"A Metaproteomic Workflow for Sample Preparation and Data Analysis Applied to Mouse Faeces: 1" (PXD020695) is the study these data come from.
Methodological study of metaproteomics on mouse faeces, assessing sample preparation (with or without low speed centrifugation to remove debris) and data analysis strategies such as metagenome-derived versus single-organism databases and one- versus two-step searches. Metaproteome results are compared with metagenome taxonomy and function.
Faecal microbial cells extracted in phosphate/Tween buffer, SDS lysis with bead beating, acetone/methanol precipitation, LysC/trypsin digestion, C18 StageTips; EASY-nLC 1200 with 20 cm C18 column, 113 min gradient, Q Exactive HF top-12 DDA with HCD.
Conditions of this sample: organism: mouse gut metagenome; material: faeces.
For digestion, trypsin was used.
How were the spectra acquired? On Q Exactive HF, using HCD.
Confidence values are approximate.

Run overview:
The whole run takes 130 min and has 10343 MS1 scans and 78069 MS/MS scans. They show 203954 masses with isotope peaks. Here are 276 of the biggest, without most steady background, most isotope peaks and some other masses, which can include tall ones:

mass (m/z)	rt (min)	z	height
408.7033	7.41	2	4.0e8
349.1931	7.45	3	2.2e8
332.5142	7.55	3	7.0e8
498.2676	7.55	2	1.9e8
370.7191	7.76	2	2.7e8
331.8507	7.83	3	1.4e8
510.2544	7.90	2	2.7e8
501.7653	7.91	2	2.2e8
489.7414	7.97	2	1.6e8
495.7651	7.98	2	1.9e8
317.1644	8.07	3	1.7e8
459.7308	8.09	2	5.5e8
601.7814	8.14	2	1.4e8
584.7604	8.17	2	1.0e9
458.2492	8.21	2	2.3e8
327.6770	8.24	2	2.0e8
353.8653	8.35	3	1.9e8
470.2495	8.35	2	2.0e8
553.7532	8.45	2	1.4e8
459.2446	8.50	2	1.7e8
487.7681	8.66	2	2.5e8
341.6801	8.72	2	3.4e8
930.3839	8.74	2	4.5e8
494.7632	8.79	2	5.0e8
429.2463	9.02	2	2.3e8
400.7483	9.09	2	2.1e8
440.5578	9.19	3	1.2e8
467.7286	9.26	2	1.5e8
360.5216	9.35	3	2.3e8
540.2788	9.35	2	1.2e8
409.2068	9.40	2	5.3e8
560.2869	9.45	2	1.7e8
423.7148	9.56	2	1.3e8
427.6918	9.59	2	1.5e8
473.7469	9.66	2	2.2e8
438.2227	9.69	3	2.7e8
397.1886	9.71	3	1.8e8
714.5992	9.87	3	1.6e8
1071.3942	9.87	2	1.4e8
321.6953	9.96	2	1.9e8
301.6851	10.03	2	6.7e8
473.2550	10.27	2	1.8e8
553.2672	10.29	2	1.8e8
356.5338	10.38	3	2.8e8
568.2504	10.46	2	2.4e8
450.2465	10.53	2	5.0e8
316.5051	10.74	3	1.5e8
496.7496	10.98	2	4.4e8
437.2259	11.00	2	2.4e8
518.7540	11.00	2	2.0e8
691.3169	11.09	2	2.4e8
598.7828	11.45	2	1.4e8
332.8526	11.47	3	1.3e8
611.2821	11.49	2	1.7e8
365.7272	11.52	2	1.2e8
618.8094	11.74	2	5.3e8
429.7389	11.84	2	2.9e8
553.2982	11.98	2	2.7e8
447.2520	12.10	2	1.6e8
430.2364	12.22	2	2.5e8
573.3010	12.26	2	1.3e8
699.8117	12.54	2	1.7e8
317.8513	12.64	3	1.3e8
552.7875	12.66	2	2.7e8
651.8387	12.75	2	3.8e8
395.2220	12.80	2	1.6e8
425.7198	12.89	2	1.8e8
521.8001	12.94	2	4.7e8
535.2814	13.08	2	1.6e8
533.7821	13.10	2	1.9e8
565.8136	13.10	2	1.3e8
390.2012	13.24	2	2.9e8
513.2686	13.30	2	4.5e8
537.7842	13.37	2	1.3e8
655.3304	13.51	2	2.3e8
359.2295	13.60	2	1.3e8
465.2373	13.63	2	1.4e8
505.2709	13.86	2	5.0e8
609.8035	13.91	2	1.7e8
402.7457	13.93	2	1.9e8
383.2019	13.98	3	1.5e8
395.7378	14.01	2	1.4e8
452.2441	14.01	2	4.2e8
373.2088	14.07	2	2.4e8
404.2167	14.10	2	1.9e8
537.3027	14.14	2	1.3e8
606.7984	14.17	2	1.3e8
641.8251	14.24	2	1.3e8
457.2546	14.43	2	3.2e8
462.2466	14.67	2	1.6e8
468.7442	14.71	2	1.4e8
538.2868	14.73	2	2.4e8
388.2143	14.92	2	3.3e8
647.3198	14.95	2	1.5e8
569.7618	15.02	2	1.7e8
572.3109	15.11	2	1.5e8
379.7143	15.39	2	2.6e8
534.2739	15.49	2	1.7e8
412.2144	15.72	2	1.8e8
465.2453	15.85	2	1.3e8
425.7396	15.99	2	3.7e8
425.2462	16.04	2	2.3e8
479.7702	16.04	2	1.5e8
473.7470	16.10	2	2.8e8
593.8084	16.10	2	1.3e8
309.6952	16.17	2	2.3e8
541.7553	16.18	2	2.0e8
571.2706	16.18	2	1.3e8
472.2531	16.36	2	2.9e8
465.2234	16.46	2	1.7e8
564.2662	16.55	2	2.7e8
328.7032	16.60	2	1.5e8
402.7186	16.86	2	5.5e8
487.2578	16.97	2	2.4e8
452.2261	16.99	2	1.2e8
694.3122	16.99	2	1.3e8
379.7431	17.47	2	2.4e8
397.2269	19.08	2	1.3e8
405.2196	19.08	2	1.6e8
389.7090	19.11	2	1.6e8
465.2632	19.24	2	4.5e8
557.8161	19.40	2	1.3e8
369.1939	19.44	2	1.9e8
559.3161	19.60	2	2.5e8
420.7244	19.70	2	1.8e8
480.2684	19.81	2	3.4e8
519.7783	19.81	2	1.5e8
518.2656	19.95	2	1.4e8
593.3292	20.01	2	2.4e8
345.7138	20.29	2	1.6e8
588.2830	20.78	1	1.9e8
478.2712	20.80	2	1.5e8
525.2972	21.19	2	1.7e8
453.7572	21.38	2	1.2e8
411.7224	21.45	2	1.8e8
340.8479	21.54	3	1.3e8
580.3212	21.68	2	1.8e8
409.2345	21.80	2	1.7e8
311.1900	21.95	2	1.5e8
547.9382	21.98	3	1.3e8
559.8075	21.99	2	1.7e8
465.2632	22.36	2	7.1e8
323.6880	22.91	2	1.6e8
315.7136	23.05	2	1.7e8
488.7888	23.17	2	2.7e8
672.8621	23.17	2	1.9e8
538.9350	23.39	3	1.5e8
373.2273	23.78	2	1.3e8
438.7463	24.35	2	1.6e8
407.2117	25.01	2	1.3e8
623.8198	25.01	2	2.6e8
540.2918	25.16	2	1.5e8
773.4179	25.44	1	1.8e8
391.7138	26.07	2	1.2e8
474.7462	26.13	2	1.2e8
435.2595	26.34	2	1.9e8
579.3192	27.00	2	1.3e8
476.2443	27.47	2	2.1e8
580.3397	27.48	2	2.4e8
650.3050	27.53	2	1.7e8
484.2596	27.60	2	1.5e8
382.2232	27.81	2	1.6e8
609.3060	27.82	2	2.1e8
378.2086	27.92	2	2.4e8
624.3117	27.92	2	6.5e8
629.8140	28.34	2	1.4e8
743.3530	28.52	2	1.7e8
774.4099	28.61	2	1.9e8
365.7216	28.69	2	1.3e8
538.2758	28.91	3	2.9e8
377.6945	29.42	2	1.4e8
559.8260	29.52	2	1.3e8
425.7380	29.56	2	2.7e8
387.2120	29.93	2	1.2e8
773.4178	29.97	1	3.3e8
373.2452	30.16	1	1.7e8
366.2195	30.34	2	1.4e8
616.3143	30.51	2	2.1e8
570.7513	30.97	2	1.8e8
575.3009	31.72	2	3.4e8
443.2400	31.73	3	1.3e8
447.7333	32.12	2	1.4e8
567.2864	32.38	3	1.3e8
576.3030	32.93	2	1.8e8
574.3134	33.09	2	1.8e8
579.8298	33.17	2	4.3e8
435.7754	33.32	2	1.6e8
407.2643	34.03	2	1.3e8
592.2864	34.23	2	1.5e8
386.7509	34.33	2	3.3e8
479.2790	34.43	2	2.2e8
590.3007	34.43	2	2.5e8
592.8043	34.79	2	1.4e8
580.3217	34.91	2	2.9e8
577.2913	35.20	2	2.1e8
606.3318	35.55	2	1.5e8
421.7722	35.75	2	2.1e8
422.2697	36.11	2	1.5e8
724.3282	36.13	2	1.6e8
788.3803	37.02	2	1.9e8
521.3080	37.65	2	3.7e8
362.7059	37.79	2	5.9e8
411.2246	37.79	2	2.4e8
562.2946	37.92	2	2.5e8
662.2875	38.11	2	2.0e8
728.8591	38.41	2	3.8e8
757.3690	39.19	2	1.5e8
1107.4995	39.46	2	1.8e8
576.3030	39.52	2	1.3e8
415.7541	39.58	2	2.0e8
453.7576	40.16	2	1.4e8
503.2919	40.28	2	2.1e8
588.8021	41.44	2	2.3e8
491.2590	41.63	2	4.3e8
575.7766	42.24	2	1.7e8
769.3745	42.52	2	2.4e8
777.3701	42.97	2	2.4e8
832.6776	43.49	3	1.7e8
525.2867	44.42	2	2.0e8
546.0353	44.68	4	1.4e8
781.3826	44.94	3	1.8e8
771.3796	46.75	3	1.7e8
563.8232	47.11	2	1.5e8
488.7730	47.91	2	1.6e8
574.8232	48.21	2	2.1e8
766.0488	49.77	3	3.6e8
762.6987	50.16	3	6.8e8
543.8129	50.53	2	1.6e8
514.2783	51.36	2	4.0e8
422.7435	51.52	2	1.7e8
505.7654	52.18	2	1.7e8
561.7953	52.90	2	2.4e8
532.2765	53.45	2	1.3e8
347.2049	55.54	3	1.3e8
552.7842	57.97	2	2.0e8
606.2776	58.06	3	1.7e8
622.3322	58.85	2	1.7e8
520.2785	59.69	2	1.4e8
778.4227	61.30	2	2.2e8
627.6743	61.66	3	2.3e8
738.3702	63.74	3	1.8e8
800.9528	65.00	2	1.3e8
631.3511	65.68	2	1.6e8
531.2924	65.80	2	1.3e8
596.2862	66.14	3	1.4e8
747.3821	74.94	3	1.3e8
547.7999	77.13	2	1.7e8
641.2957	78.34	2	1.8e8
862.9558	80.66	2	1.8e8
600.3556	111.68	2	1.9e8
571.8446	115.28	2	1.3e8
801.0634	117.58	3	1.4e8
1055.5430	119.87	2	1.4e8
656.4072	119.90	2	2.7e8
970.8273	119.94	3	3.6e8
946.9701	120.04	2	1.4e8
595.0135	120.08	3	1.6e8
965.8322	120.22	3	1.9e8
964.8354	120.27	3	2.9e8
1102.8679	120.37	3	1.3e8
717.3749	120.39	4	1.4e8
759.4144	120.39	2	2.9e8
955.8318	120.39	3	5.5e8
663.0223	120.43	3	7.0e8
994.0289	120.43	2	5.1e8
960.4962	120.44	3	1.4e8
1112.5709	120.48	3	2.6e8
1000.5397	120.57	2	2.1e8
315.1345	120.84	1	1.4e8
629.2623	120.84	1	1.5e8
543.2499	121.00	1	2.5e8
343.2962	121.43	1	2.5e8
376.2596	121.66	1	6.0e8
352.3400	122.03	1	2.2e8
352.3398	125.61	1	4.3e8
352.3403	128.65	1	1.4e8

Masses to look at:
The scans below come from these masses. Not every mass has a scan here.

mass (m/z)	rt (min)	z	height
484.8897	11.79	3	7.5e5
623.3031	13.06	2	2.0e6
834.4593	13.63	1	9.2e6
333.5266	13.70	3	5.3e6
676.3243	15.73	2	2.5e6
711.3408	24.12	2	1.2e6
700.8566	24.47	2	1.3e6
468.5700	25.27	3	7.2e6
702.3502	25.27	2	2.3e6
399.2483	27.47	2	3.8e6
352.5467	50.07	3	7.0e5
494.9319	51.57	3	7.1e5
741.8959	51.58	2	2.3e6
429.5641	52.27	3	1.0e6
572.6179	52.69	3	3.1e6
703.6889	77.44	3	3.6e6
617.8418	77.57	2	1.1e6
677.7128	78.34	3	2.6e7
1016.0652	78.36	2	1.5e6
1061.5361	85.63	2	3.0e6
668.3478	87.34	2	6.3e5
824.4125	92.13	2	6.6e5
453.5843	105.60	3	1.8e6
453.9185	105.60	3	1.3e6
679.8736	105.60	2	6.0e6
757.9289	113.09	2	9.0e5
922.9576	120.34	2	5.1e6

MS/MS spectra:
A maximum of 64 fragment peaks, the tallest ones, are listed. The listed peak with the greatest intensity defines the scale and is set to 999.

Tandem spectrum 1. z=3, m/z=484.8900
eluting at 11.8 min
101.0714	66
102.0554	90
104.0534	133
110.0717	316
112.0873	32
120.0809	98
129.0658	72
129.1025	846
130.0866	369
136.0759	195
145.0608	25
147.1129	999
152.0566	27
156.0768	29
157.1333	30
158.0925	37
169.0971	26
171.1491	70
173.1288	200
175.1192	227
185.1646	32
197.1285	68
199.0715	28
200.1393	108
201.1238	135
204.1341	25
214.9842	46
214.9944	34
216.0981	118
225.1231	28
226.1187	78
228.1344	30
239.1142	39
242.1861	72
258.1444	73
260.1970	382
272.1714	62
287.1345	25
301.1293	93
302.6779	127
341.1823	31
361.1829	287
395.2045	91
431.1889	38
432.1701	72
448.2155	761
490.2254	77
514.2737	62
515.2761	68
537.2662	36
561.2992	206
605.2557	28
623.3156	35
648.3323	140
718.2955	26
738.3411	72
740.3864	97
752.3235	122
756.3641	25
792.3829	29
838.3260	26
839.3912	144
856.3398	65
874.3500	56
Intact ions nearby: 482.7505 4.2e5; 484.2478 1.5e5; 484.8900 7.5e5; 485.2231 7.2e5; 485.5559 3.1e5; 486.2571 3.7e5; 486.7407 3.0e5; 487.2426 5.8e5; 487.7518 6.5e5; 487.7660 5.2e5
Fragment annotation: 175.1192: y1+ +R | 361.1829: y3+ +GE | 448.2155: y4+ +S | 561.2992: y5+ +L | 648.3323: y6+ +S | 792.3829: y8+ +GS | 432.1701: b3+ +MYH | 718.2955: b6+ +TQG | 158.0925: y1-NH3+ | 287.1345: y2-NH3+ | 431.1889: y4-NH3+ | 216.0981: y4-NH3++ | 874.3500: b8-H2O+ | 258.1444: int(LSG) | 101.0714: imm Q | 102.0554: imm E | 104.0534: imm M | 110.0717: imm H | 112.0873: imm R-NH3 | 136.0759: imm Y
Rank 1: MYHTQGSSLSGER
Match confidence: very strong

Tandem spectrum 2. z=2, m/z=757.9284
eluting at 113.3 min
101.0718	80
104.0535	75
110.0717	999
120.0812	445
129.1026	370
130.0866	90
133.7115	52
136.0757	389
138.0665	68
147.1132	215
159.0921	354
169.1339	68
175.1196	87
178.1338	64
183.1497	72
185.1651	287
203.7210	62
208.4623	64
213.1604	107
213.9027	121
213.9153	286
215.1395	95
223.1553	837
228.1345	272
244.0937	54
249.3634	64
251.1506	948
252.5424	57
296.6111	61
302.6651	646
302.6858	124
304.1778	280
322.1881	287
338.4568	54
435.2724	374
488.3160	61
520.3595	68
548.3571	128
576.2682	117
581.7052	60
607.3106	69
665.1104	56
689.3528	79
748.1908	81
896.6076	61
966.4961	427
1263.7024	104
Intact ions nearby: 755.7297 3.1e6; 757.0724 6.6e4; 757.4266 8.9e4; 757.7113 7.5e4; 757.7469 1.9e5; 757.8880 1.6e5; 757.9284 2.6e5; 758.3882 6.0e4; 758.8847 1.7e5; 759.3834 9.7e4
Fragment annotation: 147.1132: y1+ +K | 607.3106: y5+ | 966.4961: y8+ +PYV | 1263.7024: y11+ +ALL | 251.1506: b2+ +HL | 322.1881: b3+ +A | 435.2724: b4+ +L | 548.3571: b5+ +L | 129.1026: y1-H2O+ | 130.0866: y1-NH3+ | 689.3528: y6-NH3+ | 304.1778: b3-H2O+ | 223.1553: a2+ | 520.3595: a5+ | 576.2682: int(PYVTD) | 104.0535: imm M | 110.0717: imm H | 136.0757: imm Y
Rank 1: HLALLPYVTDLMK picked at isotope +1
Match confidence: very strong

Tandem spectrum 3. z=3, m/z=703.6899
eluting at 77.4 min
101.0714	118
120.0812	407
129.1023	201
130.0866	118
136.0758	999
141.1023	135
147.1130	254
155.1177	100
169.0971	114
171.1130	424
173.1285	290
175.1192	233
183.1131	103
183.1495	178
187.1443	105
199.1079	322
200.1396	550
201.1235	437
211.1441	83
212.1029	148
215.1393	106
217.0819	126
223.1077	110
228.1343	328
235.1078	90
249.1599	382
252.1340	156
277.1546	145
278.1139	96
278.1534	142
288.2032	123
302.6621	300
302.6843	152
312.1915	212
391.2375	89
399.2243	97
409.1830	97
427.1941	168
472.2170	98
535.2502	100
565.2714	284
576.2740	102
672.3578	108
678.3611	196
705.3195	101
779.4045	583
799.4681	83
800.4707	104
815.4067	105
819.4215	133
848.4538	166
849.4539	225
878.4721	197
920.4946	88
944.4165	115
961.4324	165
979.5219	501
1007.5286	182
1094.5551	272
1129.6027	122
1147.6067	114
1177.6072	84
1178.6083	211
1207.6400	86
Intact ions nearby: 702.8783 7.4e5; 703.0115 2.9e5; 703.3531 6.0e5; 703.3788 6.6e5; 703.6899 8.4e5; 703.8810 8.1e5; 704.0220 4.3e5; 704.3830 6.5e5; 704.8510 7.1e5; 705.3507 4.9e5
Fragment annotation: 175.1192: y1+ +R | 565.2714: y4+ +NFE | 678.3611: y5+ +L | 779.4045: y6+ +T | 878.4721: y7+ +V | 979.5219: y8+ +T | 1147.6067: y10+ +PA | 171.1130: b2+ +IG | 535.2502: b5+ +SYN | 961.4324: b9+ | 1129.6027: y10-H2O+ | 944.4165: b9-NH3+ | 427.1941: int(NPNT) | 120.0812: imm F | 136.0758: imm Y
Rank 1: IGSYNPNTNPATVTLNFER picked at isotope +1
Match confidence: very strong

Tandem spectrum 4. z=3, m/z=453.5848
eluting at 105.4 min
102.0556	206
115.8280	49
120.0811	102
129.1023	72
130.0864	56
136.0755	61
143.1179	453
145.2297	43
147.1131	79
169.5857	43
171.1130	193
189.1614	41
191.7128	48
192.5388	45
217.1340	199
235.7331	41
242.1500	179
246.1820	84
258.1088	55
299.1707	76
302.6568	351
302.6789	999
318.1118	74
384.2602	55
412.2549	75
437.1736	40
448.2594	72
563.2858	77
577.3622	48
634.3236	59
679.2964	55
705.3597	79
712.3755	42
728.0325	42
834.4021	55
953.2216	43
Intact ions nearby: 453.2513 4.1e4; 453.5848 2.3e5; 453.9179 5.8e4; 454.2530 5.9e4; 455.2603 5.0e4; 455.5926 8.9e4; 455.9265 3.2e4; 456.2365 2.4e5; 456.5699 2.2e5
Fragment annotation: 147.1131: y1+ +K | 246.1820: y2+ +V | 448.2594: y4+ +AM | 563.2858: y5+ +D | 634.3236: y6+ +A | 705.3597: y7+ +A | 834.4021: y8+ +E | 171.1130: b2+ +GL | 412.2549: b5+ +IGA | 129.1023: y1-H2O+ | 130.0864: y1-NH3+ | 143.1179: a2+ | 384.2602: a5+ | 242.1500: int(IGA) | 258.1088: int(AAD) | 318.1118: int(DAM) | 102.0556: imm E
Rank 1: GLIGAIEAADAMVK
Match confidence: very strong

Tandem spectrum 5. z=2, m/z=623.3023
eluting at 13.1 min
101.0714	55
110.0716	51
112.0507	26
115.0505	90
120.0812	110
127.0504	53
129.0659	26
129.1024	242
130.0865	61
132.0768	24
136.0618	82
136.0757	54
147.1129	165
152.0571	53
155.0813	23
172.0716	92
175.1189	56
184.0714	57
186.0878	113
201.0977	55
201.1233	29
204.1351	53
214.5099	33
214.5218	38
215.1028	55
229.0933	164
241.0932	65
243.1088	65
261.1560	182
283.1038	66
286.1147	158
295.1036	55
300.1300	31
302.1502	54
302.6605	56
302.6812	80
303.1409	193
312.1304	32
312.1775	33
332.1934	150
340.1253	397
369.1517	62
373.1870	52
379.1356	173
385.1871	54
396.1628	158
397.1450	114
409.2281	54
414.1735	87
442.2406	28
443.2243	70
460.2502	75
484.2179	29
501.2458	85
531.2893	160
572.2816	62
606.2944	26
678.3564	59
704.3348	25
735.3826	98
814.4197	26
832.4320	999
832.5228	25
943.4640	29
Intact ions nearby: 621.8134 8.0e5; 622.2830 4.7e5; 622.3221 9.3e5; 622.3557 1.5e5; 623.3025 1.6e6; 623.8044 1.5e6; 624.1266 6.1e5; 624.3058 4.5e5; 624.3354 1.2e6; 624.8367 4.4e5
Fragment annotation: 147.1129: y1+ +K | 204.1351: y2+ +G | 261.1560: y3+ +G | 332.1934: y4+ +A | 460.2502: y5+ +Q | 531.2893: y6+ +A | 678.3564: y7+ +F | 735.3826: y8+ +G | 832.4320: y9+ +P | 115.0505: b2+ +GG | 172.0716: b3+ +G | 229.0933: b4+ +G | 286.1147: b5+ +G | 414.1735: b6+ +Q | 129.1024: y1-H2O+ | 130.0865: y1-NH3+ | 443.2243: y5-NH3+ | 943.4640: y10-NH3+ | 396.1628: b6-H2O+ | 397.1450: b6-NH3+ | 201.0977: a4+ | 129.0659: int(AG) | 155.0813: int(PG) | 186.0878: int(GQ) | 243.1088: int(GGQ) | 300.1300: int(GGGQ) | 302.1502: int(PGF) | 373.1870: int(PGFA) | 501.2458: int(PGFAQ) | 572.2816: int(PGFAQA) | 101.0714: imm Q | 120.0812: imm F
Rank 1: GGGGGQPGFAQAGGK
Match confidence: very strong

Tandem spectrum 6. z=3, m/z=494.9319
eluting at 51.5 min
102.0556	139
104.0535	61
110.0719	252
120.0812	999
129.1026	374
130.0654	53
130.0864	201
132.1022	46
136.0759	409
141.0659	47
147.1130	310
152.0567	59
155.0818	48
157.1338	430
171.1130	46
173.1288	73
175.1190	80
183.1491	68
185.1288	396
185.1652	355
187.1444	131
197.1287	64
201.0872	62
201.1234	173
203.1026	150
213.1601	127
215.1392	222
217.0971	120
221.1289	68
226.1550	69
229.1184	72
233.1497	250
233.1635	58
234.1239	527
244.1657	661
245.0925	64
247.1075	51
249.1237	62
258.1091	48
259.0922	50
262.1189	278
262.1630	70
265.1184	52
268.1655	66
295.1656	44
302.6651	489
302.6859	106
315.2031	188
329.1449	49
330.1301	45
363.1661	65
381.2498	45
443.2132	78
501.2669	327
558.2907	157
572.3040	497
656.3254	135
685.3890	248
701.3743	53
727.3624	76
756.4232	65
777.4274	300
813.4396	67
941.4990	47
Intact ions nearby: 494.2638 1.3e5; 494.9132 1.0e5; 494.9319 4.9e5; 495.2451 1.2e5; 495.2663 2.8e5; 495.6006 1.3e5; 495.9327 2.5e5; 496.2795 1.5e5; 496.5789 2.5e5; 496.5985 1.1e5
Fragment annotation: 147.1130: y1+ +K | 244.1657: y2+ +P | 315.2031: y3+ +A | 501.2669: y5+ +GE | 572.3040: y6+ +A | 685.3890: y7+ +L | 756.4232: y8+ +A | 941.4990: y10+ +NA | 185.1288: b2+ +LA | 443.2132: b4+ +EE | 656.3254: b6+ +VN | 727.3624: b7+ +A | 129.1026: y1-H2O+ | 130.0864: y1-NH3+ | 226.1550: y2-H2O+ | 157.1338: a2+ | 258.1091: int(AGE) | 329.1449: int(AGEA) | 330.1301: int(AEE) | 102.0556: imm E
Rank 1: LAEEVNAALAGEAPK
Match confidence: very strong

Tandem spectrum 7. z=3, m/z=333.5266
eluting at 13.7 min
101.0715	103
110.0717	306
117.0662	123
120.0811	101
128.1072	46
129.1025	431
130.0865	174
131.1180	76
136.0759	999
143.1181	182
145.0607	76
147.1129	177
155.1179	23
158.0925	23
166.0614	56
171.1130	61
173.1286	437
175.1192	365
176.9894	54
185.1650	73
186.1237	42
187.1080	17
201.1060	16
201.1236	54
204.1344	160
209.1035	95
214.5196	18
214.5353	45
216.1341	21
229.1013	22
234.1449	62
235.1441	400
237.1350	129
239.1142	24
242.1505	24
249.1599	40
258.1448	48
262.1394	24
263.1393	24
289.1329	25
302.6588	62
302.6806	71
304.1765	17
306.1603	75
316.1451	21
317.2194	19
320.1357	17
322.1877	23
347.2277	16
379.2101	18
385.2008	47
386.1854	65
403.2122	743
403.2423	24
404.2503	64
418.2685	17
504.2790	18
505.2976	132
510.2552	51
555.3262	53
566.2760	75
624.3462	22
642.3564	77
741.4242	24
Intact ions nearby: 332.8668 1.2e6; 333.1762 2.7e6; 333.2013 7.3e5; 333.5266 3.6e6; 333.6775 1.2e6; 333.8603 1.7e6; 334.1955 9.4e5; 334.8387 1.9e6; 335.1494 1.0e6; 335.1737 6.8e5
Fragment annotation: 147.1129: y1+ +K | 204.1344: y2+ +G | 317.2194: y3+ +I | 404.2503: y4+ +S | 505.2976: y5+ +T | 642.3564: y6+ +H | 741.4242: y7+ +V | 145.0607: b2+ +SG | 258.1448: b3+ +I | 129.1025: y1-H2O+ | 130.0865: y1-NH3+ | 186.1237: y2-H2O+ | 187.1080: y2-NH3+ | 624.3462: y6-H2O+ | 117.0662: a2+ | 110.0717: imm H
Rank 1: SGIVHTSIGK
Match confidence: very strong

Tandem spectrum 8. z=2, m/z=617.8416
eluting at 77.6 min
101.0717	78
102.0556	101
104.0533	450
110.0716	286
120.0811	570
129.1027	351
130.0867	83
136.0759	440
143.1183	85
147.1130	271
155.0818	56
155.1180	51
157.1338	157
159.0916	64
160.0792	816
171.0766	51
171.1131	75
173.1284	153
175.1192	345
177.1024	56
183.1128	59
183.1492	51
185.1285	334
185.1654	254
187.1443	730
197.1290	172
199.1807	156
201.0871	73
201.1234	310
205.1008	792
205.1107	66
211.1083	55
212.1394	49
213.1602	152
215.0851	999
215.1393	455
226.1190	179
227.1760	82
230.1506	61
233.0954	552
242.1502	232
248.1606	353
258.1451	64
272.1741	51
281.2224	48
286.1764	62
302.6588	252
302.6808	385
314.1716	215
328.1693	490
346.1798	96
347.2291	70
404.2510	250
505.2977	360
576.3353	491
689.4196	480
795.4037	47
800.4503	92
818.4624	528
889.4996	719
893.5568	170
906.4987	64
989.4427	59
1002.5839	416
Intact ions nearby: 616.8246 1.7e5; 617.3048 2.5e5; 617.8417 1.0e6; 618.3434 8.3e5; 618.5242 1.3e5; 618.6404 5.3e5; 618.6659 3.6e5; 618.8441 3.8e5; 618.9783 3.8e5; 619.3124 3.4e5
Fragment annotation: 147.1130: y1+ +K | 248.1606: y2+ +T | 347.2291: y3+ +V | 404.2510: y4+ +G | 505.2977: y5+ +T | 576.3353: y6+ +A | 689.4196: y7+ +I | 818.4624: y8+ +E | 889.4996: y9+ +A | 1002.5839: y10+ +L | 233.0954: b2+ +MT | 346.1798: b3+ +L | 129.1027: y1-H2O+ | 130.0867: y1-NH3+ | 230.1506: y2-H2O+ | 800.4503: y8-H2O+ | 215.0851: b2-H2O+ | 328.1693: b3-H2O+ | 205.1008: a2+ | 157.1338: int(LA-CO) | 173.1284: int(VT-CO) | 183.1128: int(VT-H2O) | 185.1285: int(LA) | 187.1443: int(TL-CO) | 197.1290: int(TL-H2O) | 201.0871: int(AE) | 201.1234: int(VT) | 215.1393: int(TL) | 258.1451: int(TGV) | 286.1764: int(TLA) | 314.1716: int(LAE) | 102.0556: imm E | 104.0533: imm M
Rank 1: MTLAEIATGVTK
Match confidence: very strong

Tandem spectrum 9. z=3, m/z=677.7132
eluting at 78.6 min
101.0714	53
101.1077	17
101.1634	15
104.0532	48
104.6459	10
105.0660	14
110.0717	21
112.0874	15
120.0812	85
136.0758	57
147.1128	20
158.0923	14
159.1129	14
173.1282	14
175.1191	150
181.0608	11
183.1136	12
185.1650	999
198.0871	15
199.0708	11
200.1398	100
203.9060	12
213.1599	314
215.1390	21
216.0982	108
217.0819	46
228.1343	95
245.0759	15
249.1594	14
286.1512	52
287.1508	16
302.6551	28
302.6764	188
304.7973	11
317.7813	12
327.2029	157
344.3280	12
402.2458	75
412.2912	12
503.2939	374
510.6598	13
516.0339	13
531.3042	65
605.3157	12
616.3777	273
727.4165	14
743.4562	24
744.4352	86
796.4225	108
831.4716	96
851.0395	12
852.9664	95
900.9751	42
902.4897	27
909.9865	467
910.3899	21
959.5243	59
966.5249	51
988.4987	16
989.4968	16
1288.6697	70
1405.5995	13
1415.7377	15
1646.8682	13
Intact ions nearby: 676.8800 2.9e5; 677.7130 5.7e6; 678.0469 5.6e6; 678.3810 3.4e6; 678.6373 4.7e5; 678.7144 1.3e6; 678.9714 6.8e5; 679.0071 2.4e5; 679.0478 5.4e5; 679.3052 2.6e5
Fragment annotation: 175.1191: y1+ +R | 402.2458: y3+ +VQ | 503.2939: y4+ +T | 616.3777: y5+ +I | 744.4352: y6+ +Q | 831.4716: y7+ +S | 959.5243: y9+ +GA | 1288.6697: y12+ +PTM | 796.4225: y14++ +FR | 852.9664: y15++ +L | 909.9865: y16++ +N | 966.5249: y17++ +I | 213.1599: b2+ +VI | 327.2029: b3+ +N | 743.4562: b6+ +LFR | 1415.7377: b13+ | 158.0923: y1-NH3+ | 286.1512: y2-NH3+ | 727.4165: y6-NH3+ | 900.9751: y16-H2O++ | 185.1650: a2+ | 198.0871: int(SQ-H2O) | 200.1398: int(IN-CO) | 215.1390: int(IT) | 216.0982: int(SQ) | 228.1343: int(IN) | 531.3042: int(NLFR) | 101.0714: imm Q | 104.0532: imm M | 112.0874: imm R-NH3 | 120.0812: imm F
Rank 1: VINLFRPTMGASQITVQR
Match confidence: very strong

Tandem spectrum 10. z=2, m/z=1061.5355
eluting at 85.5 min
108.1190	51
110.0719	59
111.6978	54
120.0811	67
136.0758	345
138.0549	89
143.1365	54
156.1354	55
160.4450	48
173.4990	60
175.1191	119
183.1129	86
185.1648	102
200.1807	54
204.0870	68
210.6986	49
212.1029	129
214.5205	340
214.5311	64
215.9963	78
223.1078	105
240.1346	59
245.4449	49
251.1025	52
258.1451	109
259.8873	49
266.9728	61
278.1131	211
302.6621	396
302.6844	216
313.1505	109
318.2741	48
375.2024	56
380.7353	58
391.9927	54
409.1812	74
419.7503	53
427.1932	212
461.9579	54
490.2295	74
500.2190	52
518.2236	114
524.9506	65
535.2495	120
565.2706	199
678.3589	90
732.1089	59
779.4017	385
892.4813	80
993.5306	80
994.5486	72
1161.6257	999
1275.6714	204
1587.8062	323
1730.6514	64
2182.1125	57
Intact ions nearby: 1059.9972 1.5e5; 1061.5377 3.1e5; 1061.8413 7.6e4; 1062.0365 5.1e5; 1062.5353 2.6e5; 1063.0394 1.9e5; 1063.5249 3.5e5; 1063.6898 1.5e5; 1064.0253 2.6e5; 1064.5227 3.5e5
Fragment annotation: none
Rank 1: no peptide assigned

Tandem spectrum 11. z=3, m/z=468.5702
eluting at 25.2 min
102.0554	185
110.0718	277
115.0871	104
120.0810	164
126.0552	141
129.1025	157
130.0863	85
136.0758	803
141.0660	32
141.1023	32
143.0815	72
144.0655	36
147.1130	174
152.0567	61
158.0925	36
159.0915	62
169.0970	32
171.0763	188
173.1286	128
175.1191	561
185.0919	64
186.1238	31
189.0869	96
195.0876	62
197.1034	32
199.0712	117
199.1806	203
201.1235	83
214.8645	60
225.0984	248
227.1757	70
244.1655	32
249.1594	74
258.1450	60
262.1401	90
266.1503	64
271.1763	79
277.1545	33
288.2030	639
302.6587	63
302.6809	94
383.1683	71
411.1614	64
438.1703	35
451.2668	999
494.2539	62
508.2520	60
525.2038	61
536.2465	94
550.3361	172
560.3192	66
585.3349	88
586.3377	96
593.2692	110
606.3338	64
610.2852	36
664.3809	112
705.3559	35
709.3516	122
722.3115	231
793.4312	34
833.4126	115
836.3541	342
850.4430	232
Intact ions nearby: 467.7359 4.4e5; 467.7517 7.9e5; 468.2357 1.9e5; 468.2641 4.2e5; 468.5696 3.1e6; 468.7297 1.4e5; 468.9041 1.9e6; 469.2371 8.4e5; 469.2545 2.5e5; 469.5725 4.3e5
Fragment annotation: 175.1191: y1+ +R | 288.2030: y2+ +L | 451.2668: y3+ +Y | 550.3361: y4+ +V | 664.3809: y5+ +N | 850.4430: y7+ +GE | 494.2539: y8++ +H | 158.0925: y1-NH3+ | 271.1763: y2-NH3+ | 833.4126: y7-NH3+ | 199.0712: b2-H2O+ | 536.2465: b5-H2O+ | 593.2692: b6-H2O+ | 722.3115: b7-H2O+ | 836.3541: b8-H2O+ | 102.0554: a1+ | 189.0869: a2+ | 173.1286: int(SL-CO) | 195.0876: int(HG) | 197.1034: int(SH-CO) | 201.1235: int(SL) | 225.0984: int(SH) | 249.1594: int(YL-CO) | 277.1545: int(YL) | 411.1614: int(SHGE) | 438.1703: int(HGEN) | 110.0718: imm H | 136.0758: imm Y
Rank 1: ESLSHGENVYLR
Match confidence: very strong

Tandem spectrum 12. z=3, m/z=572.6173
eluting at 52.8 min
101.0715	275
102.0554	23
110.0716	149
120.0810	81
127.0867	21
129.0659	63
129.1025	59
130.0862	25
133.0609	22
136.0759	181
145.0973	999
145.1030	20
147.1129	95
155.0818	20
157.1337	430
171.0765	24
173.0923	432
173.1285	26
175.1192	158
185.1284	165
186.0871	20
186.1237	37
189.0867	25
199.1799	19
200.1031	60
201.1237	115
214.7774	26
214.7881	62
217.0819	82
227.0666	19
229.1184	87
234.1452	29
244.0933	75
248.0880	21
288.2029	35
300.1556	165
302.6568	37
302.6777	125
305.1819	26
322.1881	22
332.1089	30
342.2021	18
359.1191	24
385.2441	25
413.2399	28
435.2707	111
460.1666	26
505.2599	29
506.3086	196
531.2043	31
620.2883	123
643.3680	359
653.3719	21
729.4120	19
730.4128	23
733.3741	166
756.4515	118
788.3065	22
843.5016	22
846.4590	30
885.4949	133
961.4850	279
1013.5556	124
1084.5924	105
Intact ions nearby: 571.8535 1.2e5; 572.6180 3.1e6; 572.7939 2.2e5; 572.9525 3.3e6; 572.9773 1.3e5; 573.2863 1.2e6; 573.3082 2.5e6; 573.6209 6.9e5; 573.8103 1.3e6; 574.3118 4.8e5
Fragment annotation: 175.1192: y1+ +R | 288.2029: y2+ +I | 435.2707: y3+ +F | 506.3086: y4+ +A | 643.3680: y5+ +H | 322.1881: y5++ | 756.4515: y6+ +I | 885.4949: y7+ +E | 1013.5556: y8+ +Q | 1084.5924: y9+ +A | 173.0923: b2+ +TA | 155.0818: b2-H2O+ | 145.0973: a2+ | 189.0867: int(TD-CO) | 200.1031: int(QA) | 217.0819: int(TD) | 244.0933: int(DQ) | 332.1089: int(TDD) | 359.1191: int(DDQ) | 460.1666: int(TDDQ) | 101.0715: imm Q | 102.0554: imm E | 110.0716: imm H | 120.0810: imm F
Rank 1: TATDDQAQEIHAFIR
Match confidence: very strong

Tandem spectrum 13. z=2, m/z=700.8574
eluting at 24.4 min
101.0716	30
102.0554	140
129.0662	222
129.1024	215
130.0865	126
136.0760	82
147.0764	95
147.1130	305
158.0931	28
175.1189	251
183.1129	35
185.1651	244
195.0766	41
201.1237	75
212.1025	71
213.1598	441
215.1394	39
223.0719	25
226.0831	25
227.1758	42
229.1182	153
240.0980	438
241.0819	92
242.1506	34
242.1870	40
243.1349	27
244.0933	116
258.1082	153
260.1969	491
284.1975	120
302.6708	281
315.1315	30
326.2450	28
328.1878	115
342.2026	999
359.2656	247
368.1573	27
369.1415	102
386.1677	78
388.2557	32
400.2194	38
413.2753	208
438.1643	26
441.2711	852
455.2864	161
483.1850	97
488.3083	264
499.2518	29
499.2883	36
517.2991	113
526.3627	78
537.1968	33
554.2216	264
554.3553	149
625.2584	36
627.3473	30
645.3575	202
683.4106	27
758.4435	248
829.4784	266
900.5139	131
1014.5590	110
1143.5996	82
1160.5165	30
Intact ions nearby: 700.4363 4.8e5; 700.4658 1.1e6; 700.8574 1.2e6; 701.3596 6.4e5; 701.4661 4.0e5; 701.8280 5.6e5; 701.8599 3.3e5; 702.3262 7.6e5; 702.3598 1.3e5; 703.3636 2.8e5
Fragment annotation: 147.1130: y1+ +K | 260.1969: y2+ +L | 388.2557: y3+ +Q | 517.2991: y4+ +E | 645.3575: y5+ +Q | 758.4435: y6+ +I | 829.4784: y7+ +A | 900.5139: y8+ +A | 1014.5590: y9+ +N | 1143.5996: y10+ +E | 258.1082: b2+ +EQ | 129.1024: y1-H2O+ | 130.0865: y1-NH3+ | 242.1870: y2-H2O+ | 499.2883: y4-H2O+ | 627.3473: y5-H2O+ | 240.0980: b2-H2O+ | 241.0819: b2-NH3+ | 369.1415: b3-H2O+ | 483.1850: b4-H2O+ | 554.2216: b5-H2O+ | 625.2584: b6-H2O+ | 102.0554: a1+ | 315.1315: int(ENA) | 368.1573: int(QEQ-H2O) | 386.1677: int(QEQ) | 499.2518: int(IQEQ) | 101.0716: imm Q
Rank 1: EQENAAIQEQLK
Match confidence: very strong

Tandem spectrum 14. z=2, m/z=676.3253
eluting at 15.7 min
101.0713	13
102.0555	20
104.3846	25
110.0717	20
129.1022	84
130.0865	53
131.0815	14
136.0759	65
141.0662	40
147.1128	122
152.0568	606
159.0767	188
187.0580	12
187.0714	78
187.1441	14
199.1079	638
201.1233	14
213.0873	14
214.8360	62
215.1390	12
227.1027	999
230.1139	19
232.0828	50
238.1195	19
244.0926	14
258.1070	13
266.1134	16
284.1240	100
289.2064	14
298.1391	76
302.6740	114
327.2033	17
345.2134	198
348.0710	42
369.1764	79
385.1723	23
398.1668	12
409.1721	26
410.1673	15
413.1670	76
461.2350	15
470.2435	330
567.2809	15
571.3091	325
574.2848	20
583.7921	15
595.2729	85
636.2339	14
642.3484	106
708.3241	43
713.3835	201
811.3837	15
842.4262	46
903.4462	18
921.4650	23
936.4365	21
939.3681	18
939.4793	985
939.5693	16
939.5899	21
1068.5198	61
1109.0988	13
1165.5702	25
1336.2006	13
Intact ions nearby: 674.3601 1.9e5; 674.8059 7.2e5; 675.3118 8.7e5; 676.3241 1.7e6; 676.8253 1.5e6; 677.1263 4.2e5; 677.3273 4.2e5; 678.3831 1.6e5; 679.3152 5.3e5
Fragment annotation: 147.1128: y1+ +K | 345.2134: y3+ +PT | 571.3091: y5+ +PE | 642.3484: y6+ +A | 713.3835: y7+ +A | 842.4262: y8+ +E | 939.4793: y9+ +P | 470.2435: y9++ | 1068.5198: y10+ +E | 1165.5702: y11+ +P | 187.0714: b2+ +DA | 284.1240: b3+ +P | 413.1670: b4+ +E | 129.1022: y1-H2O+ | 130.0865: y1-NH3+ | 327.2033: y3-H2O+ | 921.4650: y9-H2O+ | 461.2350: y9-H2O++ | 574.2848: y11-H2O++ | 266.1134: b3-H2O+ | 159.0767: a2+ | 385.1723: a4+ | 199.1079: int(PT) | 227.1027: int(PE) | 298.1391: int(APE) | 369.1764: int(PEAA) | 595.2729: int(PEPEAA) | 102.0555: imm E
Rank 1: DAPEPEAAPEPTK
Match confidence: very strong

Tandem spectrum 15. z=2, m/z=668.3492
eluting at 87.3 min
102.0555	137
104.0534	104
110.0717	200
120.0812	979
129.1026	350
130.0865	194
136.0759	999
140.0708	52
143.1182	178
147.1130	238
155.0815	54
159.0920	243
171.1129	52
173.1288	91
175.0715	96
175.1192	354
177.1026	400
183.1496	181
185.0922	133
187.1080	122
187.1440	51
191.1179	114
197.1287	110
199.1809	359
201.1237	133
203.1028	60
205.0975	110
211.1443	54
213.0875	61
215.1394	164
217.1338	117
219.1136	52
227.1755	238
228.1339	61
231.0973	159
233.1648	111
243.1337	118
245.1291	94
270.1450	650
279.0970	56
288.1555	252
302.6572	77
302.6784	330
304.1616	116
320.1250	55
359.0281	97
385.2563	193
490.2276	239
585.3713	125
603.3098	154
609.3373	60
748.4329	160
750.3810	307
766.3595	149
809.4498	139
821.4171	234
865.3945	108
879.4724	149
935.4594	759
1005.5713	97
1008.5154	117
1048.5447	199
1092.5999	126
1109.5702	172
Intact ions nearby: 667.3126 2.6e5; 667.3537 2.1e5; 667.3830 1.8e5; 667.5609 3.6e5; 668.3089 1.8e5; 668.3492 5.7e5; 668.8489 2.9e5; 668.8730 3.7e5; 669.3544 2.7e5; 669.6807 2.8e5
Fragment annotation: none
Rank 1: unassigned

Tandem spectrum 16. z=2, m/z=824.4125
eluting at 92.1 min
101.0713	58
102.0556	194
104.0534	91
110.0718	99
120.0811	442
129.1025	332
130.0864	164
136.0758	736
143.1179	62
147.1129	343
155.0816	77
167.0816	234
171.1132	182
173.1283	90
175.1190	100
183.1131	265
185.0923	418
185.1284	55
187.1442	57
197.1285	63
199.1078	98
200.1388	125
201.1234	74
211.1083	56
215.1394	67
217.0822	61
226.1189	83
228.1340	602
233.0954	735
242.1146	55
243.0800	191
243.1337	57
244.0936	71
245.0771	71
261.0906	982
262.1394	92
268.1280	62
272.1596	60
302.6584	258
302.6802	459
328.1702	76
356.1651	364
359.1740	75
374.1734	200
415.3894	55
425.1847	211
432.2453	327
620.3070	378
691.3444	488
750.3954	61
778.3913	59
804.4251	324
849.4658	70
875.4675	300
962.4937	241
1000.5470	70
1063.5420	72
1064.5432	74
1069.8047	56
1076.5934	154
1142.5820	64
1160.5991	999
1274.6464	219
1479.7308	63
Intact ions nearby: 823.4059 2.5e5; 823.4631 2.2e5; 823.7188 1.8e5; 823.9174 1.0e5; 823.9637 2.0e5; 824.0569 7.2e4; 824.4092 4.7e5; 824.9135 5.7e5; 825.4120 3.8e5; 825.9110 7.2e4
Fragment annotation: 147.1129: y1+ +K | 262.1394: y2+ +D | 432.2453: y4+ +GL | 620.3070: y6+ +GM | 691.3444: y7+ +A | 804.4251: y8+ +I | 875.4675: y9+ +A | 962.4937: y10+ +S | 1063.5420: y11+ +T | 1160.5991: y12+ +P | 1274.6464: y13+ +N | 261.0906: b2+ +EM | 374.1734: b3+ +L | 129.1025: y1-H2O+ | 130.0864: y1-NH3+ | 1142.5820: y12-H2O+ | 243.0800: b2-H2O+ | 356.1651: b3-H2O+ | 102.0556: a1+ | 233.0954: a2+ | 143.1179: int(GL-CO) | 171.1132: int(GL) | 185.1284: int(AI) | 199.1078: int(PT) | 200.1388: int(LN-CO) | 228.1340: int(LN) | 272.1596: int(SAI) | 359.1740: int(MLN) | 104.0534: imm M | 1064.5432: y11+ M+1
Rank 1: EMLNPTSAIAGMGLDK
Match confidence: very strong

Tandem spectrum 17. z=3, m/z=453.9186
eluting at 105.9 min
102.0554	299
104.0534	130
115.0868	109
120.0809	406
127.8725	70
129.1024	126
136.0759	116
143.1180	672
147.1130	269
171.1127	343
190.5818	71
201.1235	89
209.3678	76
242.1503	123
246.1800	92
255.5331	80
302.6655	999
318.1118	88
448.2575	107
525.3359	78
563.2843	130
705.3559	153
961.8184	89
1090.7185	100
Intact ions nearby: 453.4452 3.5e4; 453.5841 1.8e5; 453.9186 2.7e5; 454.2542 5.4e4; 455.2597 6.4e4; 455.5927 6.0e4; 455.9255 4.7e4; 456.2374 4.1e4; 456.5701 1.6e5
Fragment annotation: 147.1130: y1+ +K | 246.1800: y2+ +V | 448.2575: y4+ +AM | 563.2843: y5+ +D | 705.3559: y7+ +AA | 171.1127: b2+ +GL | 525.3359: b6+ | 129.1024: y1-H2O+ | 143.1180: a2+ | 242.1503: int(IGA) | 318.1118: int(DAM) | 102.0554: imm E | 104.0534: imm M
Rank 1: GLIGAIEAADAMVK picked at isotope +1
Match confidence: very strong

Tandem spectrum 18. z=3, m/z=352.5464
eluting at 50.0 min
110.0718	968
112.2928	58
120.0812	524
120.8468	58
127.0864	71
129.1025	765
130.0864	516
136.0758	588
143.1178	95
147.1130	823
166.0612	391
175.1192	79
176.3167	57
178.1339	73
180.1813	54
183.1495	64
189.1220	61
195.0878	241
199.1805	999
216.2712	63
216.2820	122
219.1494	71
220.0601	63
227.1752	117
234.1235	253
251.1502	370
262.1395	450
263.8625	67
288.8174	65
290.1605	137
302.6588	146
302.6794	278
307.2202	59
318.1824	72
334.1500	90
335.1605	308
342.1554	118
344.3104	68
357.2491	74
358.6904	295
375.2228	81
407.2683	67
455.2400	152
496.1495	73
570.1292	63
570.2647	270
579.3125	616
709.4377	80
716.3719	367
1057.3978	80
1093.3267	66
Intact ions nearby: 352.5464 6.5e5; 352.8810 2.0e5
Fragment annotation: 147.1130: y1+ +K | 262.1395: y2+ +D | 375.2228: y3+ +I | 579.3125: y5+ +GF | 290.1605: y5++ | 716.3719: y6+ +H | 358.6904: y6++ | 227.1752: b2+ +II | 129.1025: y1-H2O+ | 130.0864: y1-NH3+ | 199.1805: a2+ | 195.0878: int(HG) | 251.1502: int(IH) | 318.1824: int(GFI) | 342.1554: int(HGF) | 455.2400: int(IHGF) | 110.0718: imm H | 120.0812: imm F
Rank 1: IIIHGFIDK
Match confidence: very strong

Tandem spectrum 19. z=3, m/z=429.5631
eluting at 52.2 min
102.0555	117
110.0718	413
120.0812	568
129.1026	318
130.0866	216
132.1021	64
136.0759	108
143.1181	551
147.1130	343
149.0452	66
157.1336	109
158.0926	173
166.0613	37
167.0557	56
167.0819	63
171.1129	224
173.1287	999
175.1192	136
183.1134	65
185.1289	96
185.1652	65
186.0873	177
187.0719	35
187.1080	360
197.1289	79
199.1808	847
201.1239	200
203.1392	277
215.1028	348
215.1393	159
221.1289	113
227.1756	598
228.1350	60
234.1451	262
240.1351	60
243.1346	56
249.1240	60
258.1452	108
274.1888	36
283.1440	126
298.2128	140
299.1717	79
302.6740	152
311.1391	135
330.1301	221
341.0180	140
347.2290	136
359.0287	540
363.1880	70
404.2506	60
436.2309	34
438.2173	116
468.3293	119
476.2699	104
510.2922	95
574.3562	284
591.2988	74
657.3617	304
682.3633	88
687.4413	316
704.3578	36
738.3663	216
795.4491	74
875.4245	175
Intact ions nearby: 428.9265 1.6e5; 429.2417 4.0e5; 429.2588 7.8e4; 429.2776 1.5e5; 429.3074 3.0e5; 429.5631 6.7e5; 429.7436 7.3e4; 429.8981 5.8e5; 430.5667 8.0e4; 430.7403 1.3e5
Fragment annotation: 147.1130: y1+ +K | 363.1880: y3+ +SE | 476.2699: y4+ +I | 591.2988: y5+ +D | 738.3663: y6+ +F | 875.4245: y7+ +H | 438.2173: y7++ | 228.1350: b2+ +IN | 299.1717: b3+ +A | 129.1026: y1-H2O+ | 130.0866: y1-NH3+ | 258.1452: y2-H2O+ | 436.2309: int(NAIH) | 102.0555: imm E | 110.0718: imm H | 120.0812: imm F
Rank 1: INAIHFDISEK
Match confidence: very strong

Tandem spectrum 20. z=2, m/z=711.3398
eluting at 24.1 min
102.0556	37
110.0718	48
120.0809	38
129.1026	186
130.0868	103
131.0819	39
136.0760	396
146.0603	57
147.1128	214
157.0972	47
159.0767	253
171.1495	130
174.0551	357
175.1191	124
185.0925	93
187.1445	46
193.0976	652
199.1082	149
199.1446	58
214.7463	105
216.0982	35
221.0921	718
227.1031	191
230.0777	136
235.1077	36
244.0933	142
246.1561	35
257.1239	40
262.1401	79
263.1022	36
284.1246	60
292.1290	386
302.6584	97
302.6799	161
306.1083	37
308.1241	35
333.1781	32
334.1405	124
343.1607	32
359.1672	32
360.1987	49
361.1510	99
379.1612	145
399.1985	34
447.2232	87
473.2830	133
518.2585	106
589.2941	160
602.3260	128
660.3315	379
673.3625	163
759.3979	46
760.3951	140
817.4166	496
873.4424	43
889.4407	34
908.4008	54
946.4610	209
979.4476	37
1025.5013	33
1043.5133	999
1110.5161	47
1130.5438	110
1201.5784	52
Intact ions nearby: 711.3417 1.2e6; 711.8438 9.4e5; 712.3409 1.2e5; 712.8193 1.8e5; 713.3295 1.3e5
Fragment annotation: 175.1191: y1+ +R | 246.1561: y2+ +A | 360.1987: y3+ +N | 602.3260: y5+ +E(me)V | 673.3625: y6+ +A | 760.3951: y7+ +S | 817.4166: y8+ +G | 946.4610: y9+ +E | 1043.5133: y10+ +P | 1130.5438: y11+ +S | 1201.5784: y12+ +A | 221.0921: b2+ +GY | 292.1290: b3+ +A | 379.1612: b4+ +S | 1025.5013: y10-H2O+ | 361.1510: b4-H2O+ | 193.0976: a2+ | 131.0819: int(AS-CO) | 157.0972: int(SP-CO) | 159.0767: int(AS) | 185.0925: int(SP) | 199.1082: int(PE-CO) | 216.0982: int(GSA) | 227.1031: int(PE) | 235.1077: int(YA) | 284.1246: int(PEG) | 102.0556: imm E | 136.0760: imm Y
Rank 1: GYASPEGSAE(me)VNAR
Match confidence: very weak

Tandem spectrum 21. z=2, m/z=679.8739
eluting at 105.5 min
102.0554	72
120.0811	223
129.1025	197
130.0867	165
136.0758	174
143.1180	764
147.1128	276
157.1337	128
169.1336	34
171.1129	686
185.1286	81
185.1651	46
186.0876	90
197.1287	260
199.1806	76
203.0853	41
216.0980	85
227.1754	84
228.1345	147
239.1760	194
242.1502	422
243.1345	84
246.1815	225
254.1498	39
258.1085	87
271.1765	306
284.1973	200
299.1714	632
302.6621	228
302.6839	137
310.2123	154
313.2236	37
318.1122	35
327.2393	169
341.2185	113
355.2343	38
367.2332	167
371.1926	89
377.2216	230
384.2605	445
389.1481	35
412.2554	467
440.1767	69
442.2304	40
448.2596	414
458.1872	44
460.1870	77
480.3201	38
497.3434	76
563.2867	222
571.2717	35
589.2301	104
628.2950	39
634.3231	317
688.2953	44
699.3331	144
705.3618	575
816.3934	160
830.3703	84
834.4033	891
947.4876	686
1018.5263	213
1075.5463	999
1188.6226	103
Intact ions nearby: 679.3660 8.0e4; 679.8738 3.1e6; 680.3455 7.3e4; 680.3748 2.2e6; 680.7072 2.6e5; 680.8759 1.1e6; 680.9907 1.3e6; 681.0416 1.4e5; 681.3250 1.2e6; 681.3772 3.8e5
The same neutral mass as scan 4, at another charge and at about the same time. The peaks in common include that scan's b5+, y1+, y2+, y4+, y5+, y6+, y7+ and y8+.
Fragment annotation: 147.1128: y1+ +K | 246.1815: y2+ +V | 377.2216: y3+ +M | 448.2596: y4+ +A | 563.2867: y5+ +D | 634.3231: y6+ +A | 705.3618: y7+ +A | 834.4033: y8+ +E | 947.4876: y9+ +I | 1018.5263: y10+ +A | 1075.5463: y11+ +G | 1188.6226: y12+ +I | 171.1129: b2+ +GL | 284.1973: b3+ +I | 341.2185: b4+ +G | 412.2554: b5+ +A | 129.1025: y1-H2O+ | 130.0867: y1-NH3+ | 816.3934: y8-H2O+ | 143.1180: a2+ | 313.2236: a4+ | 384.2605: a5+ | 157.1337: int(AI-CO) | 185.1286: int(AI) | 199.1806: int(LI-CO) | 203.0853: int(AM) | 227.1754: int(LI) | 242.1502: int(IGA) | 243.1345: int(IE) | 258.1085: int(AAD) | 318.1122: int(DAM) | 355.2343: int(LIGA) | 371.1926: int(GAIE) | 389.1481: int(ADAM) | 102.0554: imm E
Rank 1: GLIGAIEAADAMVK
Match confidence: very strong

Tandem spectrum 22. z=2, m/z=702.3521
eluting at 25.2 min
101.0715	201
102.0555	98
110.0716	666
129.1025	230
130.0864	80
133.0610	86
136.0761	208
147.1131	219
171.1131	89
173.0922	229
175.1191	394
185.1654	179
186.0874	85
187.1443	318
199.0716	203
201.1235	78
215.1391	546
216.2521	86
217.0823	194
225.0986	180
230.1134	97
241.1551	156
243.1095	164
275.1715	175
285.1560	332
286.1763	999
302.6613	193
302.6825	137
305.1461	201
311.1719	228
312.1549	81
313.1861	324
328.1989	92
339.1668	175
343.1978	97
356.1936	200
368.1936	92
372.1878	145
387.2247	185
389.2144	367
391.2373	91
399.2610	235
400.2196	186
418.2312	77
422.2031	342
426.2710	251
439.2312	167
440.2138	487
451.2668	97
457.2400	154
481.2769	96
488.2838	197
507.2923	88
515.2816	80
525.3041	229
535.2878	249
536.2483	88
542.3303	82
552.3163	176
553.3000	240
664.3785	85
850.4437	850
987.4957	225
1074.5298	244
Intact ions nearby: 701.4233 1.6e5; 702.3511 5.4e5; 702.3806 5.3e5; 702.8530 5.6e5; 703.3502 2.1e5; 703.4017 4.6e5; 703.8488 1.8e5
Same neutral mass as scan 11, in a different charge state and at about the same time. Recurring here: scan 11's y1+, y3+, y5+ and y7+.
Fragment annotation: 175.1191: y1+ +R | 451.2668: y3+ +YL | 664.3785: y5+ +NV | 850.4437: y7+ +GE | 987.4957: y8+ +H | 1074.5298: y9+ +S | 217.0823: b2+ +ES | 199.0716: b2-H2O+ | 312.1549: b3-H2O+ | 536.2483: b5-H2O+ | 102.0555: a1+ | 110.0716: imm H | 136.0761: imm Y
Rank 1: ESLSHGENVYLR
Match confidence: very strong

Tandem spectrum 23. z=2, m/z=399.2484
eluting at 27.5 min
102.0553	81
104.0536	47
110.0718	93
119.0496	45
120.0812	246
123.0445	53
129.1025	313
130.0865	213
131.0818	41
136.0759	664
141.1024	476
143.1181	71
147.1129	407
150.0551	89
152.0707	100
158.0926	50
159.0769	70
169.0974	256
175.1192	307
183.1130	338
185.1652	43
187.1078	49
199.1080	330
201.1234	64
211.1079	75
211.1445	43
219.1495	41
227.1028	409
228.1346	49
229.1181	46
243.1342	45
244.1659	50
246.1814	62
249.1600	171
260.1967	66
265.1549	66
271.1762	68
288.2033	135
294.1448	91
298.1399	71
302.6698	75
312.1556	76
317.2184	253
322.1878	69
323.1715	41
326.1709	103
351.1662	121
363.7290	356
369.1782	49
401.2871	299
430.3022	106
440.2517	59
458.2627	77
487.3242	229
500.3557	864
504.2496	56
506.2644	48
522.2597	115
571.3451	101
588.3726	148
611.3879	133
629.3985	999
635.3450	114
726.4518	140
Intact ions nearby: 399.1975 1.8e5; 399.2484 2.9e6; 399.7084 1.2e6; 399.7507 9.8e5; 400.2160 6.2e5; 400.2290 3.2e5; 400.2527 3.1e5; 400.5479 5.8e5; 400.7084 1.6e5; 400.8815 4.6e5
Fragment annotation: 175.1192: y1+ +R | 288.2033: y2+ +L | 401.2871: y3+ +I | 500.3557: y4+ +V | 629.3985: y5+ +E | 726.4518: y6+ +P | 363.7290: y6++ | 169.0974: b2+ +AP | 298.1399: b3+ +E | 158.0926: y1-NH3+ | 271.1762: y2-NH3+ | 611.3879: y5-H2O+ | 141.1024: a2+ | 326.1709: int(PEV) | 102.0553: imm E
Rank 1: APEVILR
Match confidence: very strong

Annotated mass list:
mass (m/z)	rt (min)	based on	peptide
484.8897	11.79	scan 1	MYHTQGSSLSGER
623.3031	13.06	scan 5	GGGGGQPGFAQAGGK
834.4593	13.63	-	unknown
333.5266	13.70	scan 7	SGIVHTSIGK
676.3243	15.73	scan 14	DAPEPEAAPEPTK
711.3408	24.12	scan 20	GYASPEGSAE(me)VNAR (only a guess)
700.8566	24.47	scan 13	EQENAAIQEQLK
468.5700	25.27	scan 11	ESLSHGENVYLR
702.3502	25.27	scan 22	ESLSHGENVYLR
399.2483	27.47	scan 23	APEVILR
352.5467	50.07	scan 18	IIIHGFIDK
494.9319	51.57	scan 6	LAEEVNAALAGEAPK
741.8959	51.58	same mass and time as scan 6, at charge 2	LAEEVNAALAGEAPK
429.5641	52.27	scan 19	INAIHFDISEK
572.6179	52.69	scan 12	TATDDQAQEIHAFIR
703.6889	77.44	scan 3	IGSYNPNTNPATVTLNFER picked at isotope +1
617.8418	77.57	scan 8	MTLAEIATGVTK
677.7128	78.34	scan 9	VINLFRPTMGASQITVQR
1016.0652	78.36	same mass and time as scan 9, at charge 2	VINLFRPTMGASQITVQR
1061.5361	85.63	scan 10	unknown
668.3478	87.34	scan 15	unknown
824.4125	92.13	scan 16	EMLNPTSAIAGMGLDK
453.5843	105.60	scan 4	GLIGAIEAADAMVK
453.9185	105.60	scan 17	GLIGAIEAADAMVK picked at isotope +1
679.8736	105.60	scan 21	GLIGAIEAADAMVK
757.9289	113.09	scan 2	HLALLPYVTDLMK picked at isotope +1
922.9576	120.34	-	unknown